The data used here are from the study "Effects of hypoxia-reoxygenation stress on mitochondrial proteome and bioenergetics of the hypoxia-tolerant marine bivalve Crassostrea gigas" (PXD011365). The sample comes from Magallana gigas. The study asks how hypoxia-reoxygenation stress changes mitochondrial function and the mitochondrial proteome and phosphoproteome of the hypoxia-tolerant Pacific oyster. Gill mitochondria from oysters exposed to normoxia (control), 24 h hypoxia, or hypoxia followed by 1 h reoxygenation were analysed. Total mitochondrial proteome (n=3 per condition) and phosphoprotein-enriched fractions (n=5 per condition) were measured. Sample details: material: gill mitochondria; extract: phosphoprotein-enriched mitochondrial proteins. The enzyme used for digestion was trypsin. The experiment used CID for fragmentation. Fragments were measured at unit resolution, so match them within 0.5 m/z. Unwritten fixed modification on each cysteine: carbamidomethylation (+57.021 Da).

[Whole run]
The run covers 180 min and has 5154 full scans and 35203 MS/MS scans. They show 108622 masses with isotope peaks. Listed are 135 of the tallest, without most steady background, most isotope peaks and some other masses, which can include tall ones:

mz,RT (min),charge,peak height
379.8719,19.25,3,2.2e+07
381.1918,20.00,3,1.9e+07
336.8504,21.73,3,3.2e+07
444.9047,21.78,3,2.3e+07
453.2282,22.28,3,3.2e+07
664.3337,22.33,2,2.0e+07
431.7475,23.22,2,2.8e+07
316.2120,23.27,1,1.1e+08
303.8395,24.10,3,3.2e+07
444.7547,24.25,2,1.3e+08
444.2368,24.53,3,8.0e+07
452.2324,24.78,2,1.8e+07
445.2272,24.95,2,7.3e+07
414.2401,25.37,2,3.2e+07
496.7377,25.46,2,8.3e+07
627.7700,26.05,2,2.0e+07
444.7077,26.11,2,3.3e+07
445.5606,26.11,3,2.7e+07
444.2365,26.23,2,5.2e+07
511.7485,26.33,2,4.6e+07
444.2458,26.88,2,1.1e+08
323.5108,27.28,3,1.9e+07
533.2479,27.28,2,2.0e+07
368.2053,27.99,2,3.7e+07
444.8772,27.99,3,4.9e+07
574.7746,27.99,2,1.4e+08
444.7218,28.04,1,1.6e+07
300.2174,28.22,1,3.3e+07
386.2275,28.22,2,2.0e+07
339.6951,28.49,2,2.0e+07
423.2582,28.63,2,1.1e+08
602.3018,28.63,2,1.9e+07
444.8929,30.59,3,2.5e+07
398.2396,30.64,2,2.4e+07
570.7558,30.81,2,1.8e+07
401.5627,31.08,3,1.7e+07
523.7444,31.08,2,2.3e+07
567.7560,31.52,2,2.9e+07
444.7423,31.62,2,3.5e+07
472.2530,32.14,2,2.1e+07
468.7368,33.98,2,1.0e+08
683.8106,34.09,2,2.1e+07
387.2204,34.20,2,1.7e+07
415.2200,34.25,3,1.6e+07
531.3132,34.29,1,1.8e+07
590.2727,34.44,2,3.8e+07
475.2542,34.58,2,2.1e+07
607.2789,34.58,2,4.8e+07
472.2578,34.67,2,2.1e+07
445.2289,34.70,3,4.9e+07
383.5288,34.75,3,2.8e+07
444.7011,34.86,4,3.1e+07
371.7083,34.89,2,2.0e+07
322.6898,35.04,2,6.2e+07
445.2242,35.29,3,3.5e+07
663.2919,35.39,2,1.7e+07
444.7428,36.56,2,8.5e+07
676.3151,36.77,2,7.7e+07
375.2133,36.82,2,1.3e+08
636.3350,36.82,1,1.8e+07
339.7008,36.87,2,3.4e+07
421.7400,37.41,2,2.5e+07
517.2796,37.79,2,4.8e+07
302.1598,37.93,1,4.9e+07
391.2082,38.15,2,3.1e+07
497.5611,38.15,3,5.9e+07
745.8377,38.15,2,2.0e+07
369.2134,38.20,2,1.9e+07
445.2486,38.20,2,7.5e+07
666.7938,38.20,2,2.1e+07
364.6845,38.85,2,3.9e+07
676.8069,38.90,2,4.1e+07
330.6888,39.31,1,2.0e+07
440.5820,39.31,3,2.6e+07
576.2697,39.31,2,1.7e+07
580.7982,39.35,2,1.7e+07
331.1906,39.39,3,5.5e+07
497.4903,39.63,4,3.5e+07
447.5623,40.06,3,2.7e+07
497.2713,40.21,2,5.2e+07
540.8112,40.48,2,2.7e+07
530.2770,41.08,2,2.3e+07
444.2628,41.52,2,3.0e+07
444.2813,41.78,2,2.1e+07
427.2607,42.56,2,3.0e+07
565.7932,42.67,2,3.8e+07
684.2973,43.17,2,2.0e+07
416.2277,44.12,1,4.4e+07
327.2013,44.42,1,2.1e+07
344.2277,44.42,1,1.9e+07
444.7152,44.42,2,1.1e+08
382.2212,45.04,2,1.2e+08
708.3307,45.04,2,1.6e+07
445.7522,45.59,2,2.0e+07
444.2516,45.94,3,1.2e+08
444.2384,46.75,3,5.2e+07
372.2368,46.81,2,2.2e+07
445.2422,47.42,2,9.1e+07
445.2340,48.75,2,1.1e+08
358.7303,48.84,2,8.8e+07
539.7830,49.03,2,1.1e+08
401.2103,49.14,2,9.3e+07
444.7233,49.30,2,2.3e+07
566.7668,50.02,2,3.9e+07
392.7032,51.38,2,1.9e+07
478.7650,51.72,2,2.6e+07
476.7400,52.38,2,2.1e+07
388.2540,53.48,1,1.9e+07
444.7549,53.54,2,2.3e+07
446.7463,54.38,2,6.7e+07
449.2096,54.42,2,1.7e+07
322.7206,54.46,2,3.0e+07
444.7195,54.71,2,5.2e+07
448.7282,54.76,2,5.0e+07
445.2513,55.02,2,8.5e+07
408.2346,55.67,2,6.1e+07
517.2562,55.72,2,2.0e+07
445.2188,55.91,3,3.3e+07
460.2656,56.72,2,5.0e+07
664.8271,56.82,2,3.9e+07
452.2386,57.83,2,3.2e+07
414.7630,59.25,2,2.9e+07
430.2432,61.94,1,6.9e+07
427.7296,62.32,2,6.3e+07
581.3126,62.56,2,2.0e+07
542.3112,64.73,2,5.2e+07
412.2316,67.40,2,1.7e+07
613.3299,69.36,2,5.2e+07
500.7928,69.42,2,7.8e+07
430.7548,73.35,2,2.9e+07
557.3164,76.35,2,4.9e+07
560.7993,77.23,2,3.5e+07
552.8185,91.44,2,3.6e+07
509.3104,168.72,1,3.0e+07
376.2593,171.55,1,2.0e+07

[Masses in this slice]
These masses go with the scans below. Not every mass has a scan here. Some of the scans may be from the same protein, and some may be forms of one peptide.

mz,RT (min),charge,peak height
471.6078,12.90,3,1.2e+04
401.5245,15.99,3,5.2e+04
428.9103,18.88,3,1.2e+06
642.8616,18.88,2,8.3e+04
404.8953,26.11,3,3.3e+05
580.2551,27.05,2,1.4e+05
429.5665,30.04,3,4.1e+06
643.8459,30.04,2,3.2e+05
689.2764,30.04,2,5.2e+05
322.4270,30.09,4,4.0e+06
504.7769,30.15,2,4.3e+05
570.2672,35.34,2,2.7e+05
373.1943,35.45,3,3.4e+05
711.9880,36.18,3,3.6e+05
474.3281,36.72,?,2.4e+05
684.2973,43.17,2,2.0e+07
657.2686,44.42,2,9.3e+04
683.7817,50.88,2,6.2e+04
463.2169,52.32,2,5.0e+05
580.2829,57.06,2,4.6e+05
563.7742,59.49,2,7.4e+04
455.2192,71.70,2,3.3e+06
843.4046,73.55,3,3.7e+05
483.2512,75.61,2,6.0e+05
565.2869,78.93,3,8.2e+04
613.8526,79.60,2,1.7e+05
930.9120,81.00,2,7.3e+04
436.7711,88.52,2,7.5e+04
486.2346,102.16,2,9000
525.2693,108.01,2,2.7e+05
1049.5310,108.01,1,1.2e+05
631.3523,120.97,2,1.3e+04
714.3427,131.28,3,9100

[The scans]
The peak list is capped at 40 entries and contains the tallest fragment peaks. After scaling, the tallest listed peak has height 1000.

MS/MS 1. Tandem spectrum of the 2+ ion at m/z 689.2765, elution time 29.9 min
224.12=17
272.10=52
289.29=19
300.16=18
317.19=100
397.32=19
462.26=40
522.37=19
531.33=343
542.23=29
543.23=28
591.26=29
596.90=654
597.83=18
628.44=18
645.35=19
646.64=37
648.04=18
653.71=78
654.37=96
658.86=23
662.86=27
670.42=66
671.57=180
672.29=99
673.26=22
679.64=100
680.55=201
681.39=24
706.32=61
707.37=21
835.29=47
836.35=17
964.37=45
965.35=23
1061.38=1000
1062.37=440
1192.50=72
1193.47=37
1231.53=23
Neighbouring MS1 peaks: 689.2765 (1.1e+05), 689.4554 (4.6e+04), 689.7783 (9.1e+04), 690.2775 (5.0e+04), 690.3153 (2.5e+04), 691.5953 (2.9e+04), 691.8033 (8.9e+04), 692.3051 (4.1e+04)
Peak identities:
* 462.26 = y4
* 591.26 = y5 +E
* 706.32 = y6 +D
* 835.29 = y7 +E
* 964.37 = y8 +E
* 1061.38 = y9 +P
* 531.33 = y9++
* 1192.50 = y10 +M
* 596.90 = y10++
* 653.71 = y11++ +N
* 317.19 = b3 +ANM
* 543.23 = b5 +PE
* 672.29 = b6 +E
* 1231.53 = b11
* 300.16 = b3-NH3
* 680.55 = precursor-H2O++
* 673.26 = b6 iso1
* 707.37 = y6 iso1
* 836.35 = y7 iso1
* 965.35 = y8 iso1
* 1062.37 = y9 iso1
* 1193.47 = y10 iso1
Interpretation: ANMPEEDEDAEK - 99%
Protein: Excitatory amino acid transporter 2 (CGI_10012016, K1PHK7, Magallana gigas)

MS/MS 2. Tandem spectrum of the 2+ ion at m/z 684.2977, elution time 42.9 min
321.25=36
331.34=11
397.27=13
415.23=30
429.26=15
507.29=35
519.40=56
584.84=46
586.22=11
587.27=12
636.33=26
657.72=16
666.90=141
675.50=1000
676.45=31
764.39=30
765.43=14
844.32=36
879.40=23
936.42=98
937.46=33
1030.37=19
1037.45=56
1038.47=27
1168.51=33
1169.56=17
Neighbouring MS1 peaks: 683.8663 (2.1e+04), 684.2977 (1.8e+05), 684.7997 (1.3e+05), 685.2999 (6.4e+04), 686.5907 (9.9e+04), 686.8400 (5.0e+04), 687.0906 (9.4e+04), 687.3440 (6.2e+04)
Peak identities:
* 321.25 = y3 +SSK
* 507.29 = y4 +W
* 636.33 = y5 +E
* 764.39 = y6 +Q
* 879.40 = y7 +D
* 936.42 = y8 +G
* 1037.45 = y9 +T
* 519.40 = y9++
* 1168.51 = y10 +M
* 584.84 = y10++
* 415.23 = b4-NH3
* 586.22 = b6-H2O
* 587.27 = b6-NH3
* 844.32 = b8-NH3
* 1030.37 = b9-NH3
* 675.50 = precursor-H2O++
* 765.43 = y6 iso1
* 937.46 = y8 iso1
* 1038.47 = y9 iso1
* 1169.56 = y10 iso1
Interpretation: QAMTGDQEWSSK - 99%
Protein: NIPSNAP domain-containing protein (A0A8W8MUR6, Magallana gigas)

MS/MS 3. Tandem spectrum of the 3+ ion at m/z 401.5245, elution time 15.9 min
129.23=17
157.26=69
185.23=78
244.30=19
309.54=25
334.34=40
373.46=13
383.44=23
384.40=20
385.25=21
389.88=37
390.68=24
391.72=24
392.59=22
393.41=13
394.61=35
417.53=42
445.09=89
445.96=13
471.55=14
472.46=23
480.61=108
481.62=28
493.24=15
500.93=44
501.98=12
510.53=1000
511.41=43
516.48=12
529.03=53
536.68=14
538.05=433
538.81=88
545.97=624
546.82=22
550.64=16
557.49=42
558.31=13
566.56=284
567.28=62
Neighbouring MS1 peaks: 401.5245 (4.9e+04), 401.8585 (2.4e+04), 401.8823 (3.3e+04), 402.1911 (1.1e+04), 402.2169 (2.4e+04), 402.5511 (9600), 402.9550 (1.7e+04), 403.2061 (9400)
Peak identities:
* 445.09 = y7++
* 480.61 = y8++ +A
* 538.05 = y9++ +D
* 566.56 = y10++ +G
* 567.28 = y4-H2O
Interpretation: AGDATTTICHR - 99%
Protein: methenyltetrahydrofolate cyclohydrolase (A0A8W8IQG9, Magallana gigas)

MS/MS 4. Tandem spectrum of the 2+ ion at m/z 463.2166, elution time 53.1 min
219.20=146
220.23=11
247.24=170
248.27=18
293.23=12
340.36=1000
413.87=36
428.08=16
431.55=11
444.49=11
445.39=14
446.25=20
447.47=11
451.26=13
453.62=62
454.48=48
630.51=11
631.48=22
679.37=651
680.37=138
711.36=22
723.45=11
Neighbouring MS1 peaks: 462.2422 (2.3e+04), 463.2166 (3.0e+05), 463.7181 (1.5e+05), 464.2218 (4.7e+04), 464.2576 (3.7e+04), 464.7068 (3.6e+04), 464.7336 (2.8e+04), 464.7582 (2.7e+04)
Peak identities:
* 679.37 = y5
* 340.36 = y5++
* 413.87 = y6++ +F
* 247.24 = b2 +VF
* 219.20 = a2
* 680.37 = y5 iso1
Interpretation: VFPMM(+15.99)ER - 80% or VFPM(+15.99)MER - 10%
Protein: NIPSNAP domain-containing protein (A0A8W8MUR6, Magallana gigas)

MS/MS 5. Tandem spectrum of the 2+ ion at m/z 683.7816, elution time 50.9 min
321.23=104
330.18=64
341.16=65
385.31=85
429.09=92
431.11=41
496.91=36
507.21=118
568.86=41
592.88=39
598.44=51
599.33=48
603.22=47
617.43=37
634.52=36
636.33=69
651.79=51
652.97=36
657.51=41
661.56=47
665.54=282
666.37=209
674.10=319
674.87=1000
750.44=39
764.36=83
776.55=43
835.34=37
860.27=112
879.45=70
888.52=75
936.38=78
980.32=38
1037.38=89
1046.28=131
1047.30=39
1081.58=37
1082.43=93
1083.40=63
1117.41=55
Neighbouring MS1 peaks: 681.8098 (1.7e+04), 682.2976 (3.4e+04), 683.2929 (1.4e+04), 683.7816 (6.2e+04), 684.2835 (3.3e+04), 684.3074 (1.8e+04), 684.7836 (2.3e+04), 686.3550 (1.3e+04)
Against scan 2, this peptide measures about 1.03 Da lighter. The peaks in common include scan 2's y3, y4, y5, y6, y7, y8 and y9.
Peak identities:
* 321.23 = y3 +SSK
* 507.21 = y4 +W
* 636.33 = y5 +E
* 764.36 = y6 +Q
* 879.45 = y7 +D
* 936.38 = y8 +G
* 1037.38 = y9 +T
* 592.88 = y10++ +M(+15.99)
* 330.18 = b3 +(-17.03)-QAM(+15.99)
* 431.11 = b4 +T
* 603.22 = b6 +GD
* 860.27 = b8 +QE
* 1046.28 = b9 +W
* 674.87 = precursor-H2O++
* 1047.30 = b9 iso1
Interpretation: (-17.03)-QAM(+15.99)TGDQEWSSK - 99%
Protein: NIPSNAP domain-containing protein (A0A8W8MUR6, Magallana gigas)

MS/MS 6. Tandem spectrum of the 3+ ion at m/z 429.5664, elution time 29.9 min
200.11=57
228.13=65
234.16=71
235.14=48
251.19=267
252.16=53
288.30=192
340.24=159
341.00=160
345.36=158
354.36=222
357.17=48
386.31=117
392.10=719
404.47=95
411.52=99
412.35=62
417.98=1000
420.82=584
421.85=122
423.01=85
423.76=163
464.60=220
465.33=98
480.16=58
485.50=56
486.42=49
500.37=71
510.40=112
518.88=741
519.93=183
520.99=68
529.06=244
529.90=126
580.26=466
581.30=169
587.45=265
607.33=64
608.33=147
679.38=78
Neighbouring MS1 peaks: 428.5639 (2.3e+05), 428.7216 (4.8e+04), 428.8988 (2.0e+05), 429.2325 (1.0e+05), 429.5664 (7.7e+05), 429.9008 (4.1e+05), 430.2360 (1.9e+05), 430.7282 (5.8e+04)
Peak identities:
* 288.30 = y2 +LR
* 580.26 = y4 +YE
* 679.38 = y5 +V
* 340.24 = y5++
* 404.47 = y6++ +K
* 518.88 = y8++ +ND
* 587.45 = y9++ +H
* 392.10 = y9+++
* 251.19 = b2 +LH
* 480.16 = b4 +ND
* 608.33 = b5 +K
* 354.36 = b6++ +V
* 500.37 = b8++ +YE
* 345.36 = b6-H2O++
* 423.76 = precursor-H2O+++
* 581.30 = y4 iso1
Interpretation: LHNDKVYELR - 99%
Protein: NIPSNAP domain-containing protein (A0A8W8MUR6, Magallana gigas)

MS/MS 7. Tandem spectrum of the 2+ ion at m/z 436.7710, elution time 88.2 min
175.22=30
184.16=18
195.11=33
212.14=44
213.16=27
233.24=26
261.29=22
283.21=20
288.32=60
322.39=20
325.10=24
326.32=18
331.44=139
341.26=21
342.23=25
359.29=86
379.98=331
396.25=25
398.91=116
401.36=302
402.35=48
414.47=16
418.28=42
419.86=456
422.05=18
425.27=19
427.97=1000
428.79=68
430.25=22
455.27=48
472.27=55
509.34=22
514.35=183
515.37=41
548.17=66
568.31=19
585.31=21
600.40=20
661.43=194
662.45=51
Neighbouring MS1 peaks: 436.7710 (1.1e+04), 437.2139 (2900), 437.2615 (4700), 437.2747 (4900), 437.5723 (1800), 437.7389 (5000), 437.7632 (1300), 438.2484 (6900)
Peak identities:
* 175.22 = y1 +R
* 288.32 = y2 +L
* 401.36 = y3 +I
* 514.35 = y4 +I
* 661.43 = y5 +F
* 379.98 = y6++ +P
* 212.14 = b2 +NP
* 359.29 = b3 +F
* 472.27 = b4 +I
* 585.31 = b5 +I
* 195.11 = b2-NH3
* 341.26 = b3-H2O
* 342.23 = b3-NH3
* 455.27 = b4-NH3
* 331.44 = y5++ or a3
* 427.97 = precursor-H2O++
* 402.35 = y3 iso1
* 515.37 = y4 iso1
* 662.45 = y5 iso1
Interpretation: NPFIILR - 98%
Protein: a variant or close relative of Excitatory amino acid transporter 2 (CGI_10012016, K1PHK7, Magallana gigas)

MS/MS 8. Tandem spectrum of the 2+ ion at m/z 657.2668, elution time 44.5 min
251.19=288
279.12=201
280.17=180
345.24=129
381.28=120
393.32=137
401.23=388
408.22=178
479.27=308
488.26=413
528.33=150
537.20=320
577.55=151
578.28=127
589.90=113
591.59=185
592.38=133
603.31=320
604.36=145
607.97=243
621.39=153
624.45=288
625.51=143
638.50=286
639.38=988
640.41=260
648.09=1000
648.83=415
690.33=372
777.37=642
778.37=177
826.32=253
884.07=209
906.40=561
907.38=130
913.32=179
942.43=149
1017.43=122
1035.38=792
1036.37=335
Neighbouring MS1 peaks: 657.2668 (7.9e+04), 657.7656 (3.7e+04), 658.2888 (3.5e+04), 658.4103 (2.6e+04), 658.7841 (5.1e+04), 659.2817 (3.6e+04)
Peak identities:
* 401.23 = y3 +PER
* 488.26 = y4 +S
* 603.31 = y5 +D
* 690.33 = y6 +S
* 777.37 = y7 +S
* 906.40 = y8 +E
* 1035.38 = y9 +E
* 279.12 = b2 +MF
* 408.22 = b3 +E
* 537.20 = b4 +E
* 826.32 = b7 +SSD
* 913.32 = b8 +S
* 1017.43 = y9-H2O
* 251.19 = a2
* 648.09 = precursor-H2O++
* 604.36 = y5 iso1
* 778.37 = y7 iso1
* 907.38 = y8 iso1
* 1036.37 = y9 iso1
Interpretation: MFEESSDSPER - 99%
Protein: LIM domain and actin-binding protein 1 (CGI_10012729, K1QT91, Magallana gigas)

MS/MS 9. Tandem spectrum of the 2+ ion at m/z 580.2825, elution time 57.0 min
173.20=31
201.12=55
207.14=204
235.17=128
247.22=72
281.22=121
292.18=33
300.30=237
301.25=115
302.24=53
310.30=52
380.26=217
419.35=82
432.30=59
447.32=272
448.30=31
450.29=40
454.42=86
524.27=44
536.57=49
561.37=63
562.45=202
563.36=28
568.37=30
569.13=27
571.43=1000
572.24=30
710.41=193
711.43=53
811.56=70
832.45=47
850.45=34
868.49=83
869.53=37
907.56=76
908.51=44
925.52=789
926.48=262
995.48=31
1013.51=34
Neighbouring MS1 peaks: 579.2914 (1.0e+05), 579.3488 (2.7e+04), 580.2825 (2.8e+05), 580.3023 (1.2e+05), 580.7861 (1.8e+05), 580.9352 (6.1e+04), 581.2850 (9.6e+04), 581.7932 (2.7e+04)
Peak identities:
* 310.30 = y2 +YK
* 524.27 = y4 +TL
* 710.41 = y6 +GE
* 811.56 = y7 +T
* 868.49 = y8 +G
* 925.52 = y9 +G
* 235.17 = b2 +SF
* 450.29 = b5 +GGT
* 1013.51 = b10
* 907.56 = y9-H2O
* 454.42 = y9-H2O++
* 432.30 = b5-H2O
* 832.45 = b9-H2O
* 995.48 = b10-H2O
* 207.14 = a2
* 571.43 = precursor-H2O++
* 711.43 = y6 iso1
* 869.53 = y8 iso1
* 926.48 = y9 iso1
Interpretation: SFGGTGETLYK - 99%
Protein: Failed axon connections-like protein (A0A8W8KY14, Magallana gigas)

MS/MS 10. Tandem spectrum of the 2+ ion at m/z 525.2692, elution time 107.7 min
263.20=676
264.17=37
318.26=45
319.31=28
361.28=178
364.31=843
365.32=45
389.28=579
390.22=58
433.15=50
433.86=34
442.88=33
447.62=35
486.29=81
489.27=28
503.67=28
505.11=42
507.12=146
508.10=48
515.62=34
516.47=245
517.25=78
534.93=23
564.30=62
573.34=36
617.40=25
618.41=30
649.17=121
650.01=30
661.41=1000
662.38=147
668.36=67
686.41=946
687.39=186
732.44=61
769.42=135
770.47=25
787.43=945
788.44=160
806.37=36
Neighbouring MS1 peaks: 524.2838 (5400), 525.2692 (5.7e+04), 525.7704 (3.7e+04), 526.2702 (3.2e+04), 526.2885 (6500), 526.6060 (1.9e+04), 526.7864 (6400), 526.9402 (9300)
Peak identities:
* 263.20 = y2 +PF
* 364.31 = y3 +T
* 564.30 = y5 +SI
* 661.41 = y6 +P
* 732.44 = y7 +A
* 318.26 = b3 +GPY
* 389.28 = b4 +A
* 486.29 = b5 +P
* 573.34 = b6 +S
* 686.41 = b7 +I
* 787.43 = b8 +T
* 668.36 = b7-H2O
* 769.42 = b8-H2O
* 361.28 = a4
* 516.47 = precursor-H2O++
* 365.32 = y3 iso1
* 390.22 = b4 iso1
* 662.38 = y6 iso1
* 687.39 = b7 iso1
* 770.47 = b8-H2O iso1
* 788.44 = b8 iso1
Interpretation: GPYAPSITPF - 98%
Protein: Failed axon connections-like protein (A0A8W8KY14, Magallana gigas)

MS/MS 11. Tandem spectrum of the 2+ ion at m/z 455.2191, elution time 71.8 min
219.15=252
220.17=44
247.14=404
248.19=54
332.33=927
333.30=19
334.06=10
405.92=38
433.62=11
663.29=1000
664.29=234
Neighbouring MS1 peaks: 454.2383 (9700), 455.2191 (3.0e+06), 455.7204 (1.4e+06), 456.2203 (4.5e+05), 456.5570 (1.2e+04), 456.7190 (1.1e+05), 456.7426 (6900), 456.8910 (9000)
Peak identities:
* 663.29 = y5
* 332.33 = y5++
* 405.92 = y6++ +F
* 247.14 = b2 +VF
* 219.15 = a2
* 664.29 = y5 iso1
Interpretation: VFPMMER - 90%
Protein: NIPSNAP domain-containing protein (A0A8W8MUR6, Magallana gigas)

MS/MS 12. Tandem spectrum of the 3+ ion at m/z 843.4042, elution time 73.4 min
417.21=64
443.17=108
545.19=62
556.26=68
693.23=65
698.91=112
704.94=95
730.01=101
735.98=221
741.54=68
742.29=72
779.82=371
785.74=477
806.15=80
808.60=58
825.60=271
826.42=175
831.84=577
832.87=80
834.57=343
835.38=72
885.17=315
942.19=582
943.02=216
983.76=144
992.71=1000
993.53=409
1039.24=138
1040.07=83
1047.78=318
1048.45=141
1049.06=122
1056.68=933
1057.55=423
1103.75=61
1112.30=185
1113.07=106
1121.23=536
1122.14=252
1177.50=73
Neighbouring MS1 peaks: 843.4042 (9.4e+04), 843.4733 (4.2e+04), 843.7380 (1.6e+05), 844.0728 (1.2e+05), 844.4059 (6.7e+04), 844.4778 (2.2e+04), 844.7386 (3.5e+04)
Peak identities:
* 806.15 = y13++
* 834.57 = y14++ +G
* 885.17 = y15++ +T
* 942.19 = y16++ +N
* 992.71 = y17++ +T
* 1056.68 = y18++ +Q
* 704.94 = y18+++
* 1121.23 = y19++ +E
* 1177.50 = y20++ +L
* 785.74 = y20+++
* 417.21 = b4
* 545.19 = b5 +Q
* 825.60 = y14-H2O++
* 983.76 = y17-H2O++
* 1112.30 = y19-H2O++
* 742.29 = b7-H2O
Interpretation: SSLEQTNTGGVYEICCTE(+14.02)KPLK - 20% or SSLEQTNTGGVYE(+14.02)ICCTEKPLK - 10% or anything else - 70%
Protein: NIPSNAP domain-containing protein (A0A8W8MUR6, Magallana gigas), if the peptide is right

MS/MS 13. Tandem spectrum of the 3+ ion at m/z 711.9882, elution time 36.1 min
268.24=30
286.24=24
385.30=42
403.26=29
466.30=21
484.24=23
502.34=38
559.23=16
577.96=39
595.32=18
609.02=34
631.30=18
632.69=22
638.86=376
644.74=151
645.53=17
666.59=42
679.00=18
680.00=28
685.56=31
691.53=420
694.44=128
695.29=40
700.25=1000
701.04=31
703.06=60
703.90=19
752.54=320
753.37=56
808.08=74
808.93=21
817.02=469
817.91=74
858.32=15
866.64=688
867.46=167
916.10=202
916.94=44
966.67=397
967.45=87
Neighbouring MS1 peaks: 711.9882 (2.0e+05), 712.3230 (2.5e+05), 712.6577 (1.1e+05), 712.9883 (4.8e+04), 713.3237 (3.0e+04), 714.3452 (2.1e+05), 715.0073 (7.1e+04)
Peak identities:
* 609.02 = y11++
* 666.59 = y12++ +D
* 694.44 = y13++ +G
* 752.54 = y14++ +N(+0.98)
* 817.02 = y15++ +E
* 866.64 = y16++ +V
* 916.10 = y17++ +V
* 966.67 = y18++ +T
* 644.74 = y18+++
* 403.26 = b4
* 502.34 = b5 +V
* 631.30 = b6 +E
* 286.24 = b3-H2O
* 385.30 = b4-H2O
* 484.24 = b5-H2O
Interpretation: TTTVVEN(+0.98)GDVSHESQESSAR - 80% or anything else - 20%
Protein: LIM domain and actin-binding protein 1 (CGI_10012729, K1QT91, Magallana gigas), if the peptide is right

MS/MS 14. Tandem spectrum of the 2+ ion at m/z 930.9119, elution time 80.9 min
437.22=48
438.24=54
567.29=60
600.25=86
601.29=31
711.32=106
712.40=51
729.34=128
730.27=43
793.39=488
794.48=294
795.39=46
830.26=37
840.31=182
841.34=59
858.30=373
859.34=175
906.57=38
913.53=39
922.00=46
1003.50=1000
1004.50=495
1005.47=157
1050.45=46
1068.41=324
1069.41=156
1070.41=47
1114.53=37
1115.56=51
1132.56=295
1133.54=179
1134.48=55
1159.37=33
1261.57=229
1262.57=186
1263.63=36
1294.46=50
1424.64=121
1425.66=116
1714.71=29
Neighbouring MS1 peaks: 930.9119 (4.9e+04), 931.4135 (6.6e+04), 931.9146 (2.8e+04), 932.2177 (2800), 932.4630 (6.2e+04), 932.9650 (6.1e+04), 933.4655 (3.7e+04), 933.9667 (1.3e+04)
Peak identities:
* 438.24 = y4
* 567.29 = y5 +E
* 793.39 = y7 +PE
* 906.57 = y8 +L
* 1003.50 = y9 +P
* 1132.56 = y10 +E
* 1261.57 = y11 +E
* 1424.64 = y12 +Y
* 437.22 = b4
* 600.25 = b5 +Y
* 729.34 = b6 +E
* 858.30 = b7 +E
* 1068.41 = b9 +PL
* 1294.46 = b11 +PE
* 1714.71 = b15
* 1114.53 = y10-H2O
* 1115.56 = y10-NH3
* 711.32 = b6-H2O
* 840.31 = b7-H2O
* 1050.45 = b9-H2O
* 830.26 = a7
* 922.00 = precursor-H2O++
* 601.29 = b5 iso1
* 712.40 = b6-H2O iso1
* 730.27 = b6 iso1
* 841.34 = b7-H2O iso1
* 859.34 = b7 iso1
* 1004.50 = y9 iso1
* 1069.41 = b9 iso1
* 1133.54 = y10 iso1
* 1262.57 = y11 iso1
* 1425.66 = y12 iso1
Interpretation: SGEYYEEPLPEEGYAK - 99%
Protein: LIM domain and actin-binding protein 1 (CGI_10012729, K1QT91, Magallana gigas)

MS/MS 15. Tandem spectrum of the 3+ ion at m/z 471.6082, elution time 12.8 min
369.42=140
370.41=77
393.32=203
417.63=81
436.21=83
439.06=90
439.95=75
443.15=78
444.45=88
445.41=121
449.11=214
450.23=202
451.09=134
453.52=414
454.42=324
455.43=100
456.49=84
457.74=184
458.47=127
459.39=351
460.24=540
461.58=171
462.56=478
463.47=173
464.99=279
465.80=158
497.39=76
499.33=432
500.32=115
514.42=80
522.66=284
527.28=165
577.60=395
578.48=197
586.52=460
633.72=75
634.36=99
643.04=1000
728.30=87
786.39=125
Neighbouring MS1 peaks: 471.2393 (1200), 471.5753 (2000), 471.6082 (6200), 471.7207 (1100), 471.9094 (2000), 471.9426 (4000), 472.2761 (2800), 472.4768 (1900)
Peak identities:
* 393.32 = y8++
* 522.66 = y10++ +EE
* 586.52 = y11++ +Q
* 643.04 = y12++ +I
* 786.39 = b7
* 497.39 = b9-H2O++
* 457.74 = y9++ or b8++
* 499.33 = y5 or b4
Interpretation: KIQEESAKPVVGK - 99%
Protein: LIM domain and actin-binding protein 1 (CGI_10012729, K1QT91, Magallana gigas)

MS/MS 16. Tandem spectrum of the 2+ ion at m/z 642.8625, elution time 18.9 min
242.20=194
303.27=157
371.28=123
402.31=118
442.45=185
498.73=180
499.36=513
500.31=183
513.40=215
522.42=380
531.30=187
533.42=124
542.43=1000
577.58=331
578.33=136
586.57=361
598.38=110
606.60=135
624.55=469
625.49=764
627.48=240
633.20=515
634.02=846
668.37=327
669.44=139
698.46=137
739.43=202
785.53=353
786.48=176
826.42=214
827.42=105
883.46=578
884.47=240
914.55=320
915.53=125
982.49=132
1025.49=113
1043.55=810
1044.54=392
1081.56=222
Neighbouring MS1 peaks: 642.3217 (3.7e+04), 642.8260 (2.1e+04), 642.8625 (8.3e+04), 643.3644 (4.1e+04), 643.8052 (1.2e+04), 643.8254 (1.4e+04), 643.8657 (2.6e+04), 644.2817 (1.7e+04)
Peak identities:
* 303.27 = y3 +VGK
* 402.31 = y4 +V
* 499.36 = y5 +P
* 627.48 = y6 +K
* 698.46 = y7 +A
* 785.53 = y8 +S
* 914.55 = y9 +E
* 1043.55 = y10 +E
* 522.42 = y10++
* 586.57 = y11++ +Q
* 242.20 = b2 +IQ
* 371.28 = b3 +E
* 500.31 = b4 +E
* 786.48 = b7 +SAK
* 883.46 = b8 +P
* 442.45 = b8++
* 982.49 = b9 +V
* 1081.56 = b10 +V
* 513.40 = y10-H2O++
* 634.02 = precursor-H2O++
* 884.47 = b8 iso1
* 915.53 = y9 iso1
* 1044.54 = y10 iso1
Interpretation: IQEESAKPVVGK - 99%
Protein: LIM domain and actin-binding protein 1 (CGI_10012729, K1QT91, Magallana gigas)

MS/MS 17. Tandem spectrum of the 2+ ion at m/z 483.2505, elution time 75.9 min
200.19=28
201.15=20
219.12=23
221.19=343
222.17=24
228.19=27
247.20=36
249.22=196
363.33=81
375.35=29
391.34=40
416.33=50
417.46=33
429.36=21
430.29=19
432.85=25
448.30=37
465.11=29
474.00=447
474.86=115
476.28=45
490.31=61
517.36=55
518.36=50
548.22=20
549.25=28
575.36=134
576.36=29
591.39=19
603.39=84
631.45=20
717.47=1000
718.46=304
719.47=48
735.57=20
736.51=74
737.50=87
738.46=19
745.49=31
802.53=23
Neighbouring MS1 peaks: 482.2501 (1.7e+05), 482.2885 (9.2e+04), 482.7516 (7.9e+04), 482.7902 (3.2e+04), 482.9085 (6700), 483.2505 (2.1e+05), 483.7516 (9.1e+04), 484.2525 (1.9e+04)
Peak identities:
* 375.35 = y3 +LDK
* 490.31 = y4 +D
* 603.39 = y5 +I
* 717.47 = y6 +N
* 432.85 = y7++ +F
* 249.22 = b2 +TF
* 363.33 = b3 +N
* 476.28 = b4 +I
* 591.39 = b5 +D
* 802.53 = b7-NH3
* 221.19 = a2
* 448.30 = a4
* 474.00 = precursor-H2O++
* 718.46 = y6 iso1
Interpretation: TFNIDLDK - 99%
Protein: Failed axon connections-like protein (A0A8W8KY14, Magallana gigas)

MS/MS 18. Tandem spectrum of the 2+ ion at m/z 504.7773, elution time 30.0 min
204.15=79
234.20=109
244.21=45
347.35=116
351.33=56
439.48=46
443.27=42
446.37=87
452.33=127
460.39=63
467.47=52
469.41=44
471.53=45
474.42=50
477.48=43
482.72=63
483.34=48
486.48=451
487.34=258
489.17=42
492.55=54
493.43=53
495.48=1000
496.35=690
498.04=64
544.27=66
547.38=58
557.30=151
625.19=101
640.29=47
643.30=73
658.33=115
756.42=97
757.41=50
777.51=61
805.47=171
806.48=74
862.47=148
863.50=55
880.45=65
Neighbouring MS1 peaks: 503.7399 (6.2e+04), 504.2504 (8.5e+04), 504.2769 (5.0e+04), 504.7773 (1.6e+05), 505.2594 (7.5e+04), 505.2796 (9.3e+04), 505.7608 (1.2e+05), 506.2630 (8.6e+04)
Peak identities:
* 204.15 = y2 +GK
* 351.33 = y3 +F
* 452.33 = y4 +T
* 557.30 = b5
* 658.33 = b6 +T
* 805.47 = b7 +F
* 862.47 = b8 +G
* 640.29 = b6-H2O
* 777.51 = a7
* 495.48 = precursor-H2O++
* 806.48 = b7 iso1
* 863.50 = b8 iso1
Interpretation: RTGIETFGK - 99%
Protein: methenyltetrahydrofolate cyclohydrolase (A0A8W8IQG9, Magallana gigas)

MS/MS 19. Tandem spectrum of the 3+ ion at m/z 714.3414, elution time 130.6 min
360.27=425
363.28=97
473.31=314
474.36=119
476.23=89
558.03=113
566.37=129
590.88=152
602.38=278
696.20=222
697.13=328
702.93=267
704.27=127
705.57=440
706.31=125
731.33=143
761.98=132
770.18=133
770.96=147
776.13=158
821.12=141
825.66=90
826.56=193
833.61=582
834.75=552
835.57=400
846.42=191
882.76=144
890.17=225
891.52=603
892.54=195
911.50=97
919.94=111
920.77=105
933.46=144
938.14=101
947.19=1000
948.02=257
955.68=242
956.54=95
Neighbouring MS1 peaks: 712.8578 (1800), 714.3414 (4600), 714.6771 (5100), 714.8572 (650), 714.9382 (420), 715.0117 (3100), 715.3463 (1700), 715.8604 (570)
Peak identities:
* 360.27 = y4
* 473.31 = y5 +I
* 602.38 = y6 +E
* 731.33 = y7 +E
* 846.42 = y8 +D
* 933.46 = y9 +S
* 776.13 = y14++
* 833.61 = y15++ +D
* 890.17 = y16++ +I
* 947.19 = y17++ +N
* 363.28 = b3 +TFN
* 476.23 = b4 +I
* 705.57 = b12++
* 891.52 = b15++ +EEI
* 919.94 = b16++ +G
* 955.68 = b17++ +A
* 938.14 = y17-H2O++
Interpretation: TFNIDLDKNFSDEEIGAGR - 99%
Protein: Failed axon connections-like protein (A0A8W8KY14, Magallana gigas)

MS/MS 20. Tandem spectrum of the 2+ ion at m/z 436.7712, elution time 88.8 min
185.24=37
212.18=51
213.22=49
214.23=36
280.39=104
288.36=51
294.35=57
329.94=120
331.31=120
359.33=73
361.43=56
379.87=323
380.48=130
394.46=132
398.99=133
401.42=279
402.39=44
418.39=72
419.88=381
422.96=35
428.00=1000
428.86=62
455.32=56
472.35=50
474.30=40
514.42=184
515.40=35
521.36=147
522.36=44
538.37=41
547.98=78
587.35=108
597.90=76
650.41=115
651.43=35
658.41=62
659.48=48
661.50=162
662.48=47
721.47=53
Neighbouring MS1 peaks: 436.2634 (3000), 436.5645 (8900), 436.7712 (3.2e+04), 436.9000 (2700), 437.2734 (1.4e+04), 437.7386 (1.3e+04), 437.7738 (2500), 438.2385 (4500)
Same precursor as scan 7. The peaks in common include scan 7's b2, b3, b4, y2, y3, y4, y5 and y6++.
Peak identities:
* 288.36 = y2 +LR
* 401.42 = y3 +I
* 514.42 = y4 +I
* 661.50 = y5 +F
* 379.87 = y6++ +P
* 212.18 = b2 +NP
* 359.33 = b3 +F
* 472.35 = b4 +I
* 455.32 = b4-NH3
* 331.31 = a3 or y5++
* 428.00 = precursor-H2O++
* 402.39 = y3 iso1
* 515.40 = y4 iso1
* 662.48 = y5 iso1
Interpretation: NPFIILR - 95%
Protein: a variant or close relative of Excitatory amino acid transporter 2 (CGI_10012016, K1PHK7, Magallana gigas)

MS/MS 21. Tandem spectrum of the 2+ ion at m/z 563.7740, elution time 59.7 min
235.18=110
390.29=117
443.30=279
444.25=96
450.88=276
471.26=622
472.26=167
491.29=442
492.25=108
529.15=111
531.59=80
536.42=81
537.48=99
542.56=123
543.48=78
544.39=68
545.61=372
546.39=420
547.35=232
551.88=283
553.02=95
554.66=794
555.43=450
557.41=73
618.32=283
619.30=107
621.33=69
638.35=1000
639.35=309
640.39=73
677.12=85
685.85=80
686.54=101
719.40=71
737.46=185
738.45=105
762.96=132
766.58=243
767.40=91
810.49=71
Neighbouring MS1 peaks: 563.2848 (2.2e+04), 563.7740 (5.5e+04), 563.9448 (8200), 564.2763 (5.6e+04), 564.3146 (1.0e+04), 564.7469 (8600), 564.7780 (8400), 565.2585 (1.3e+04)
Peak identities:
* 491.29 = y4
* 638.35 = y5 +F
* 450.88 = y7++ +YV
* 621.33 = y5-NH3
* 471.26 = b4-H2O
* 618.32 = b5-H2O
* 390.29 = y3 or b3
* 737.46 = y6 or b6
* 554.66 = precursor-H2O++
* 472.26 = b4-H2O iso1
* 492.25 = y4 iso1
* 619.30 = b5-H2O iso1
* 639.35 = y5 iso1
Interpretation: EPYVFTDQK - 99%
Protein: Excitatory amino acid transporter 2 (CGI_10012016, K1PHK7, Magallana gigas)

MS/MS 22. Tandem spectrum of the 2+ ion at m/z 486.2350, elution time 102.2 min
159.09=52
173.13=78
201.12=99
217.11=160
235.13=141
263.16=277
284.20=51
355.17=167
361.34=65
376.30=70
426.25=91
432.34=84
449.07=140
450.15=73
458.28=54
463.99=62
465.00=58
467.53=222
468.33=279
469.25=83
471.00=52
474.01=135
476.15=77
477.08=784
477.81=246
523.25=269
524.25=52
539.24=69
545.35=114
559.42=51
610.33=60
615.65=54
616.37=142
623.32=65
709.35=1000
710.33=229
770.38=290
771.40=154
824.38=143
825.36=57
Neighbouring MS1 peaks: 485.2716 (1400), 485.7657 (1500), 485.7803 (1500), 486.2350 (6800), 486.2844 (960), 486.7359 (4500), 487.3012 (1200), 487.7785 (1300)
Peak identities:
* 376.30 = y3 +QTK
* 523.25 = y4 +F
* 709.35 = y5 +W
* 355.17 = y5++
* 824.38 = y6 +D
* 263.16 = b2 +FD
* 449.07 = b3 +W
* 825.36 = b6 +FQT
* 235.13 = a2
* 477.08 = precursor-H2O++
* 159.09 = imm W
* 524.25 = y4 iso1
* 710.33 = y5 iso1
Interpretation: FDWFQTK - 99%
Protein: Cytochrome b5 reductase 4 (CGI_10022741, K1R3R9, Magallana gigas)

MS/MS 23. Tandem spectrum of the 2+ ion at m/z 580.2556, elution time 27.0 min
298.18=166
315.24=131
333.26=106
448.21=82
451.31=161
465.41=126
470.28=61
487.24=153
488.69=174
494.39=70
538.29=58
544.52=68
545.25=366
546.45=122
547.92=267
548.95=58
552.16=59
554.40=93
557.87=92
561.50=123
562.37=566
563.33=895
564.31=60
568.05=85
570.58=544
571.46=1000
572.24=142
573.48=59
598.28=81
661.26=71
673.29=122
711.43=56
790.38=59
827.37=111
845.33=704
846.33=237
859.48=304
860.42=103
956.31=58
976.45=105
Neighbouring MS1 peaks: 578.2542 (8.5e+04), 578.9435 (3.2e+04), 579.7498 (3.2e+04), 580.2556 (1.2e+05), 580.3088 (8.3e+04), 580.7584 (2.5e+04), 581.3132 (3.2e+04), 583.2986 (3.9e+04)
Peak identities:
* 333.26 = y3 +GEK
* 448.21 = y4 +N(+0.98)
* 545.25 = y5 +P
* 673.29 = y6 +Q
* 845.33 = y8 +GD
* 315.24 = b2 +WQ
* 487.24 = b4 +GD
* 827.37 = b7 +QPN(+0.98)
* 956.31 = y9-NH3
* 298.18 = b2-NH3
* 470.28 = b4-NH3
* 598.28 = b5-NH3
* 571.46 = precursor-H2O++
* 846.33 = y8 iso1
Interpretation: WQGDQPN(+0.98)GEK - 98%
Protein: LIM domain and actin-binding protein 1 (CGI_10012729, K1QT91, Magallana gigas)

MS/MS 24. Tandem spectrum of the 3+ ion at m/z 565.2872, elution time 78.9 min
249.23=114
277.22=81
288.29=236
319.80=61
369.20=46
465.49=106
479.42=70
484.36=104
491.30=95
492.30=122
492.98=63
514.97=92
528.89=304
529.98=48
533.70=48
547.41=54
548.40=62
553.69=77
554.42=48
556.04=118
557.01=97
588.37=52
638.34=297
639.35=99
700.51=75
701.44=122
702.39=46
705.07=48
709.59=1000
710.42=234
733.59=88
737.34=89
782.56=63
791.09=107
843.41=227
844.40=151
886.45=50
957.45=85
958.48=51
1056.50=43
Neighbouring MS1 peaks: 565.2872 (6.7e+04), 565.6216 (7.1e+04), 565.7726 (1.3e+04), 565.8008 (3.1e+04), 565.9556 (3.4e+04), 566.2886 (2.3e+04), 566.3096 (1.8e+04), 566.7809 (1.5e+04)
Peak identities:
* 491.30 = y4
* 638.34 = y5 +F
* 319.80 = y5++
* 737.34 = y6 +V
* 369.20 = y6++
* 709.59 = y11++
* 791.09 = y12++ +Y
* 277.22 = b2 +LY
* 957.45 = b7
* 479.42 = b7++
* 1056.50 = b8 +V
* 528.89 = b8++
* 700.51 = y11-H2O++
* 701.44 = b11-H2O++
* 249.23 = a2
* 639.35 = y5 iso1
* 958.48 = b7 iso1
Interpretation: LYYKEPYVFTDQK - 99%
Protein: Excitatory amino acid transporter 2 (CGI_10012016, K1PHK7, Magallana gigas)

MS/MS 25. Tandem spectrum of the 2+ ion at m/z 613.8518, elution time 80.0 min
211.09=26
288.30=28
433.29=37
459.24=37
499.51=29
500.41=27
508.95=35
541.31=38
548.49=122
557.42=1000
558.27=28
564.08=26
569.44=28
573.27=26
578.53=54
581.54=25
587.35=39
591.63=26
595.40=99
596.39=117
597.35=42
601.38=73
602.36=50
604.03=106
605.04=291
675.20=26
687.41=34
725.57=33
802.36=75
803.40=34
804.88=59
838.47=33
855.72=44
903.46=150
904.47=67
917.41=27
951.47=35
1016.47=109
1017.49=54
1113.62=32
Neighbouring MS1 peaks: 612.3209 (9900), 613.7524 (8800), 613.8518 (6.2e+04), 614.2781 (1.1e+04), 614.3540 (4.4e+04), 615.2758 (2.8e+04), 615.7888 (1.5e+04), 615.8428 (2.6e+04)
Peak identities:
* 573.27 = y5
* 687.41 = y6 +N
* 802.36 = y7 +D
* 903.46 = y8 +T
* 1016.47 = y9 +L
* 508.95 = y9++
* 1113.62 = y10 +P
* 557.42 = y10++
* 211.09 = b2 +IP
* 838.47 = b8
* 951.47 = b9 +I
* 548.49 = y10-H2O++
* 605.04 = precursor-H2O++
* 803.40 = y7 iso1
* 904.47 = y8 iso1
* 1017.49 = y9 iso1
Interpretation: IPLTDNALIEK - 99%
Protein: Large ribosomal subunit protein uL30 (A0A8W8NCD2, Magallana gigas)

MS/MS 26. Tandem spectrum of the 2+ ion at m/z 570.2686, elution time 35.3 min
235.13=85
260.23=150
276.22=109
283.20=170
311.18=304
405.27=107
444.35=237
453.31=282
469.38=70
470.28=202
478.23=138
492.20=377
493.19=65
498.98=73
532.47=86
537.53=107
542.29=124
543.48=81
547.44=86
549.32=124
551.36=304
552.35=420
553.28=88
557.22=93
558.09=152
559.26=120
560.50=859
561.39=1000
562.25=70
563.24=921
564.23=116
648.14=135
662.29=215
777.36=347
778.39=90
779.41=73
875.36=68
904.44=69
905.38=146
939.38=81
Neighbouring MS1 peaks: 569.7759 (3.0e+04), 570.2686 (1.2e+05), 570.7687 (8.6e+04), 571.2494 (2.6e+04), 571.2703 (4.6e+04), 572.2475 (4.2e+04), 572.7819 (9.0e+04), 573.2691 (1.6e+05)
Peak identities:
* 276.22 = y2 +TR
* 405.27 = y3 +E
* 492.20 = y4 +S
* 563.24 = y5 +A
* 662.29 = y6 +V
* 777.36 = y7 +D
* 905.38 = y8 +Q
* 453.31 = y8++
* 235.13 = b2 +FS
* 478.23 = b4 +QD
* 648.14 = b6 +VA
* 444.35 = y8-H2O++
* 561.39 = precursor-H2O++
* 493.19 = y4 iso1
* 564.23 = y5 iso1
* 778.39 = y7 iso1
Interpretation: FSQDVASETR - 99%
Protein: Zinc transporter ZIP13 (A0A8W8ISG8, Magallana gigas)

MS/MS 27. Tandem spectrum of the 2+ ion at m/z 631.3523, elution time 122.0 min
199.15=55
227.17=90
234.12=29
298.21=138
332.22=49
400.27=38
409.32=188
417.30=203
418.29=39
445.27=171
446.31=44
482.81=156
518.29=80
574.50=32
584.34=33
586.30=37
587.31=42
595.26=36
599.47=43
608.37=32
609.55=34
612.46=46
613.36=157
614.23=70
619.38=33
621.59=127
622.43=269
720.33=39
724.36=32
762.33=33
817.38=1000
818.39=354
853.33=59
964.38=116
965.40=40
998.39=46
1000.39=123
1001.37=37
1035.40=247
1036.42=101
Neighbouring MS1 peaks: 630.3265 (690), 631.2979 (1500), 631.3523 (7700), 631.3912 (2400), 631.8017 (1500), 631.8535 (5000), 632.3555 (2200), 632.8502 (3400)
Peak identities:
* 332.22 = y5++
* 720.33 = y6 +G
* 817.38 = y7 +P
* 409.32 = y7++
* 964.38 = y8 +F
* 482.81 = y8++
* 1035.40 = y9 +A
* 518.29 = y9++
* 227.17 = b2 +LI
* 298.21 = b3 +A
* 445.27 = b4 +F
* 599.47 = b6 +PG
* 199.15 = a2
* 417.30 = a4
* 622.43 = precursor-H2O++
* 446.31 = b4 iso1
* 818.39 = y7 iso1
* 965.40 = y8 iso1
* 1036.42 = y9 iso1
Interpretation: LIAFPGDILM(+15.99)R - 99%
Protein: Excitatory amino acid transporter 2 (CGI_10012016, K1PHK7, Magallana gigas)

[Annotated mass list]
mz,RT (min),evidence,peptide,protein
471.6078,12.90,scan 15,KIQEESAKPVVGK,LIM domain and actin-binding protein 1 (K1QT91)
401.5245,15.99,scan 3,AGDATTTICHR,methenyltetrahydrofolate cyclohydrolase (A0A8W8IQG9)
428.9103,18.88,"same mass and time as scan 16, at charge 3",IQEESAKPVVGK,LIM domain and actin-binding protein 1 (K1QT91)
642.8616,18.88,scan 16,IQEESAKPVVGK,LIM domain and actin-binding protein 1 (K1QT91)
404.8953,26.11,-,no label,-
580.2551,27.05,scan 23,WQGDQPN(+0.98)GEK,LIM domain and actin-binding protein 1 (K1QT91)
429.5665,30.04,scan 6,LHNDKVYELR,NIPSNAP domain-containing protein (A0A8W8MUR6)
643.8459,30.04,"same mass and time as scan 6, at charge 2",LHNDKVYELR,NIPSNAP domain-containing protein (A0A8W8MUR6)
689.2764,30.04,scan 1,ANMPEEDEDAEK,Excitatory amino acid transporter 2 (K1PHK7)
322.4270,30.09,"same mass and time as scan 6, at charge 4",LHNDKVYELR,NIPSNAP domain-containing protein (A0A8W8MUR6)
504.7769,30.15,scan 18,RTGIETFGK,methenyltetrahydrofolate cyclohydrolase (A0A8W8IQG9)
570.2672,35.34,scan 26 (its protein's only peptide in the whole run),FSQDVASETR,Zinc transporter ZIP13 (A0A8W8ISG8) (rests on one peptide)
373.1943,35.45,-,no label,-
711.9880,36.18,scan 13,TTTVVEN(+0.98)GDVSHESQESSAR (uncertain),"LIM domain and actin-binding protein 1 (K1QT91), if the peptide is right"
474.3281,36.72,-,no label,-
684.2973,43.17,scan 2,QAMTGDQEWSSK,NIPSNAP domain-containing protein (A0A8W8MUR6)
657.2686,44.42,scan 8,MFEESSDSPER,LIM domain and actin-binding protein 1 (K1QT91)
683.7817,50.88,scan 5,(-17.03)-QAM(+15.99)TGDQEWSSK,NIPSNAP domain-containing protein (A0A8W8MUR6)
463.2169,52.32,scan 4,VFPMM(+15.99)ER (site uncertain),NIPSNAP domain-containing protein (A0A8W8MUR6)
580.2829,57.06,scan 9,SFGGTGETLYK,Failed axon connections-like protein (A0A8W8KY14)
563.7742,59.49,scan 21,EPYVFTDQK,Excitatory amino acid transporter 2 (K1PHK7)
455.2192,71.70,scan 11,VFPMMER,NIPSNAP domain-containing protein (A0A8W8MUR6)
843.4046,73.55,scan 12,SSLEQTNTGGVYEICCTE(+14.02)KPLK (only a guess),"NIPSNAP domain-containing protein (A0A8W8MUR6), if the peptide is right"
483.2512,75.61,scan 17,TFNIDLDK,Failed axon connections-like protein (A0A8W8KY14)
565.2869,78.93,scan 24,LYYKEPYVFTDQK,Excitatory amino acid transporter 2 (K1PHK7)
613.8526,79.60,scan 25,IPLTDNALIEK,Large ribosomal subunit protein uL30 (A0A8W8NCD2)
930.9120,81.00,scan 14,SGEYYEEPLPEEGYAK,LIM domain and actin-binding protein 1 (K1QT91)
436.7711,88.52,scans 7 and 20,NPFIILR,a variant or close relative of Excitatory amino acid transporter 2 (K1PHK7)
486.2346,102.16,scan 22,FDWFQTK,Cytochrome b5 reductase 4 (K1R3R9)
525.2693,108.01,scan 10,GPYAPSITPF,Failed axon connections-like protein (A0A8W8KY14)
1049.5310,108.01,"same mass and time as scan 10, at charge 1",GPYAPSITPF,Failed axon connections-like protein (A0A8W8KY14)
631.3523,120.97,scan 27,LIAFPGDILM(+15.99)R,Excitatory amino acid transporter 2 (K1PHK7)
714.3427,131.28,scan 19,TFNIDLDKNFSDEEIGAGR,Failed axon connections-like protein (A0A8W8KY14)

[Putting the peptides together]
- Scans 1, 7, 20, 21, 24 and 27: 5 peptides of Excitatory amino acid transporter 2 (CGI_10012016, K1PHK7, Magallana gigas) or of its close relatives.
- Scans 2, 4, 5, 6 and 11: 3 peptides of NIPSNAP domain-containing protein (A0A8W8MUR6, Magallana gigas). These scans cover residues 27-36, 96-107 and 112-118 of its 216 residues. Scan 12 may belong here too.
- Scans 3 and 18: 2 peptides of methenyltetrahydrofolate cyclohydrolase (A0A8W8IQG9, Magallana gigas). These scans cover residues 181-189 and 218-228 of its 341 residues.
- Scans 8, 14, 15, 16 and 23: 5 peptides of LIM domain and actin-binding protein 1 (CGI_10012729, K1QT91, Magallana gigas). These scans cover residues 671-683, 895-910, 1247-1257 and 1370-1379 of its 1387 residues. Scan 13 may belong here too.
- Scans 9, 10, 17 and 19: 4 peptides of Failed axon connections-like protein (A0A8W8KY14, Magallana gigas). These scans cover residues 55-64, 118-136 and 244-254 of its 297 residues.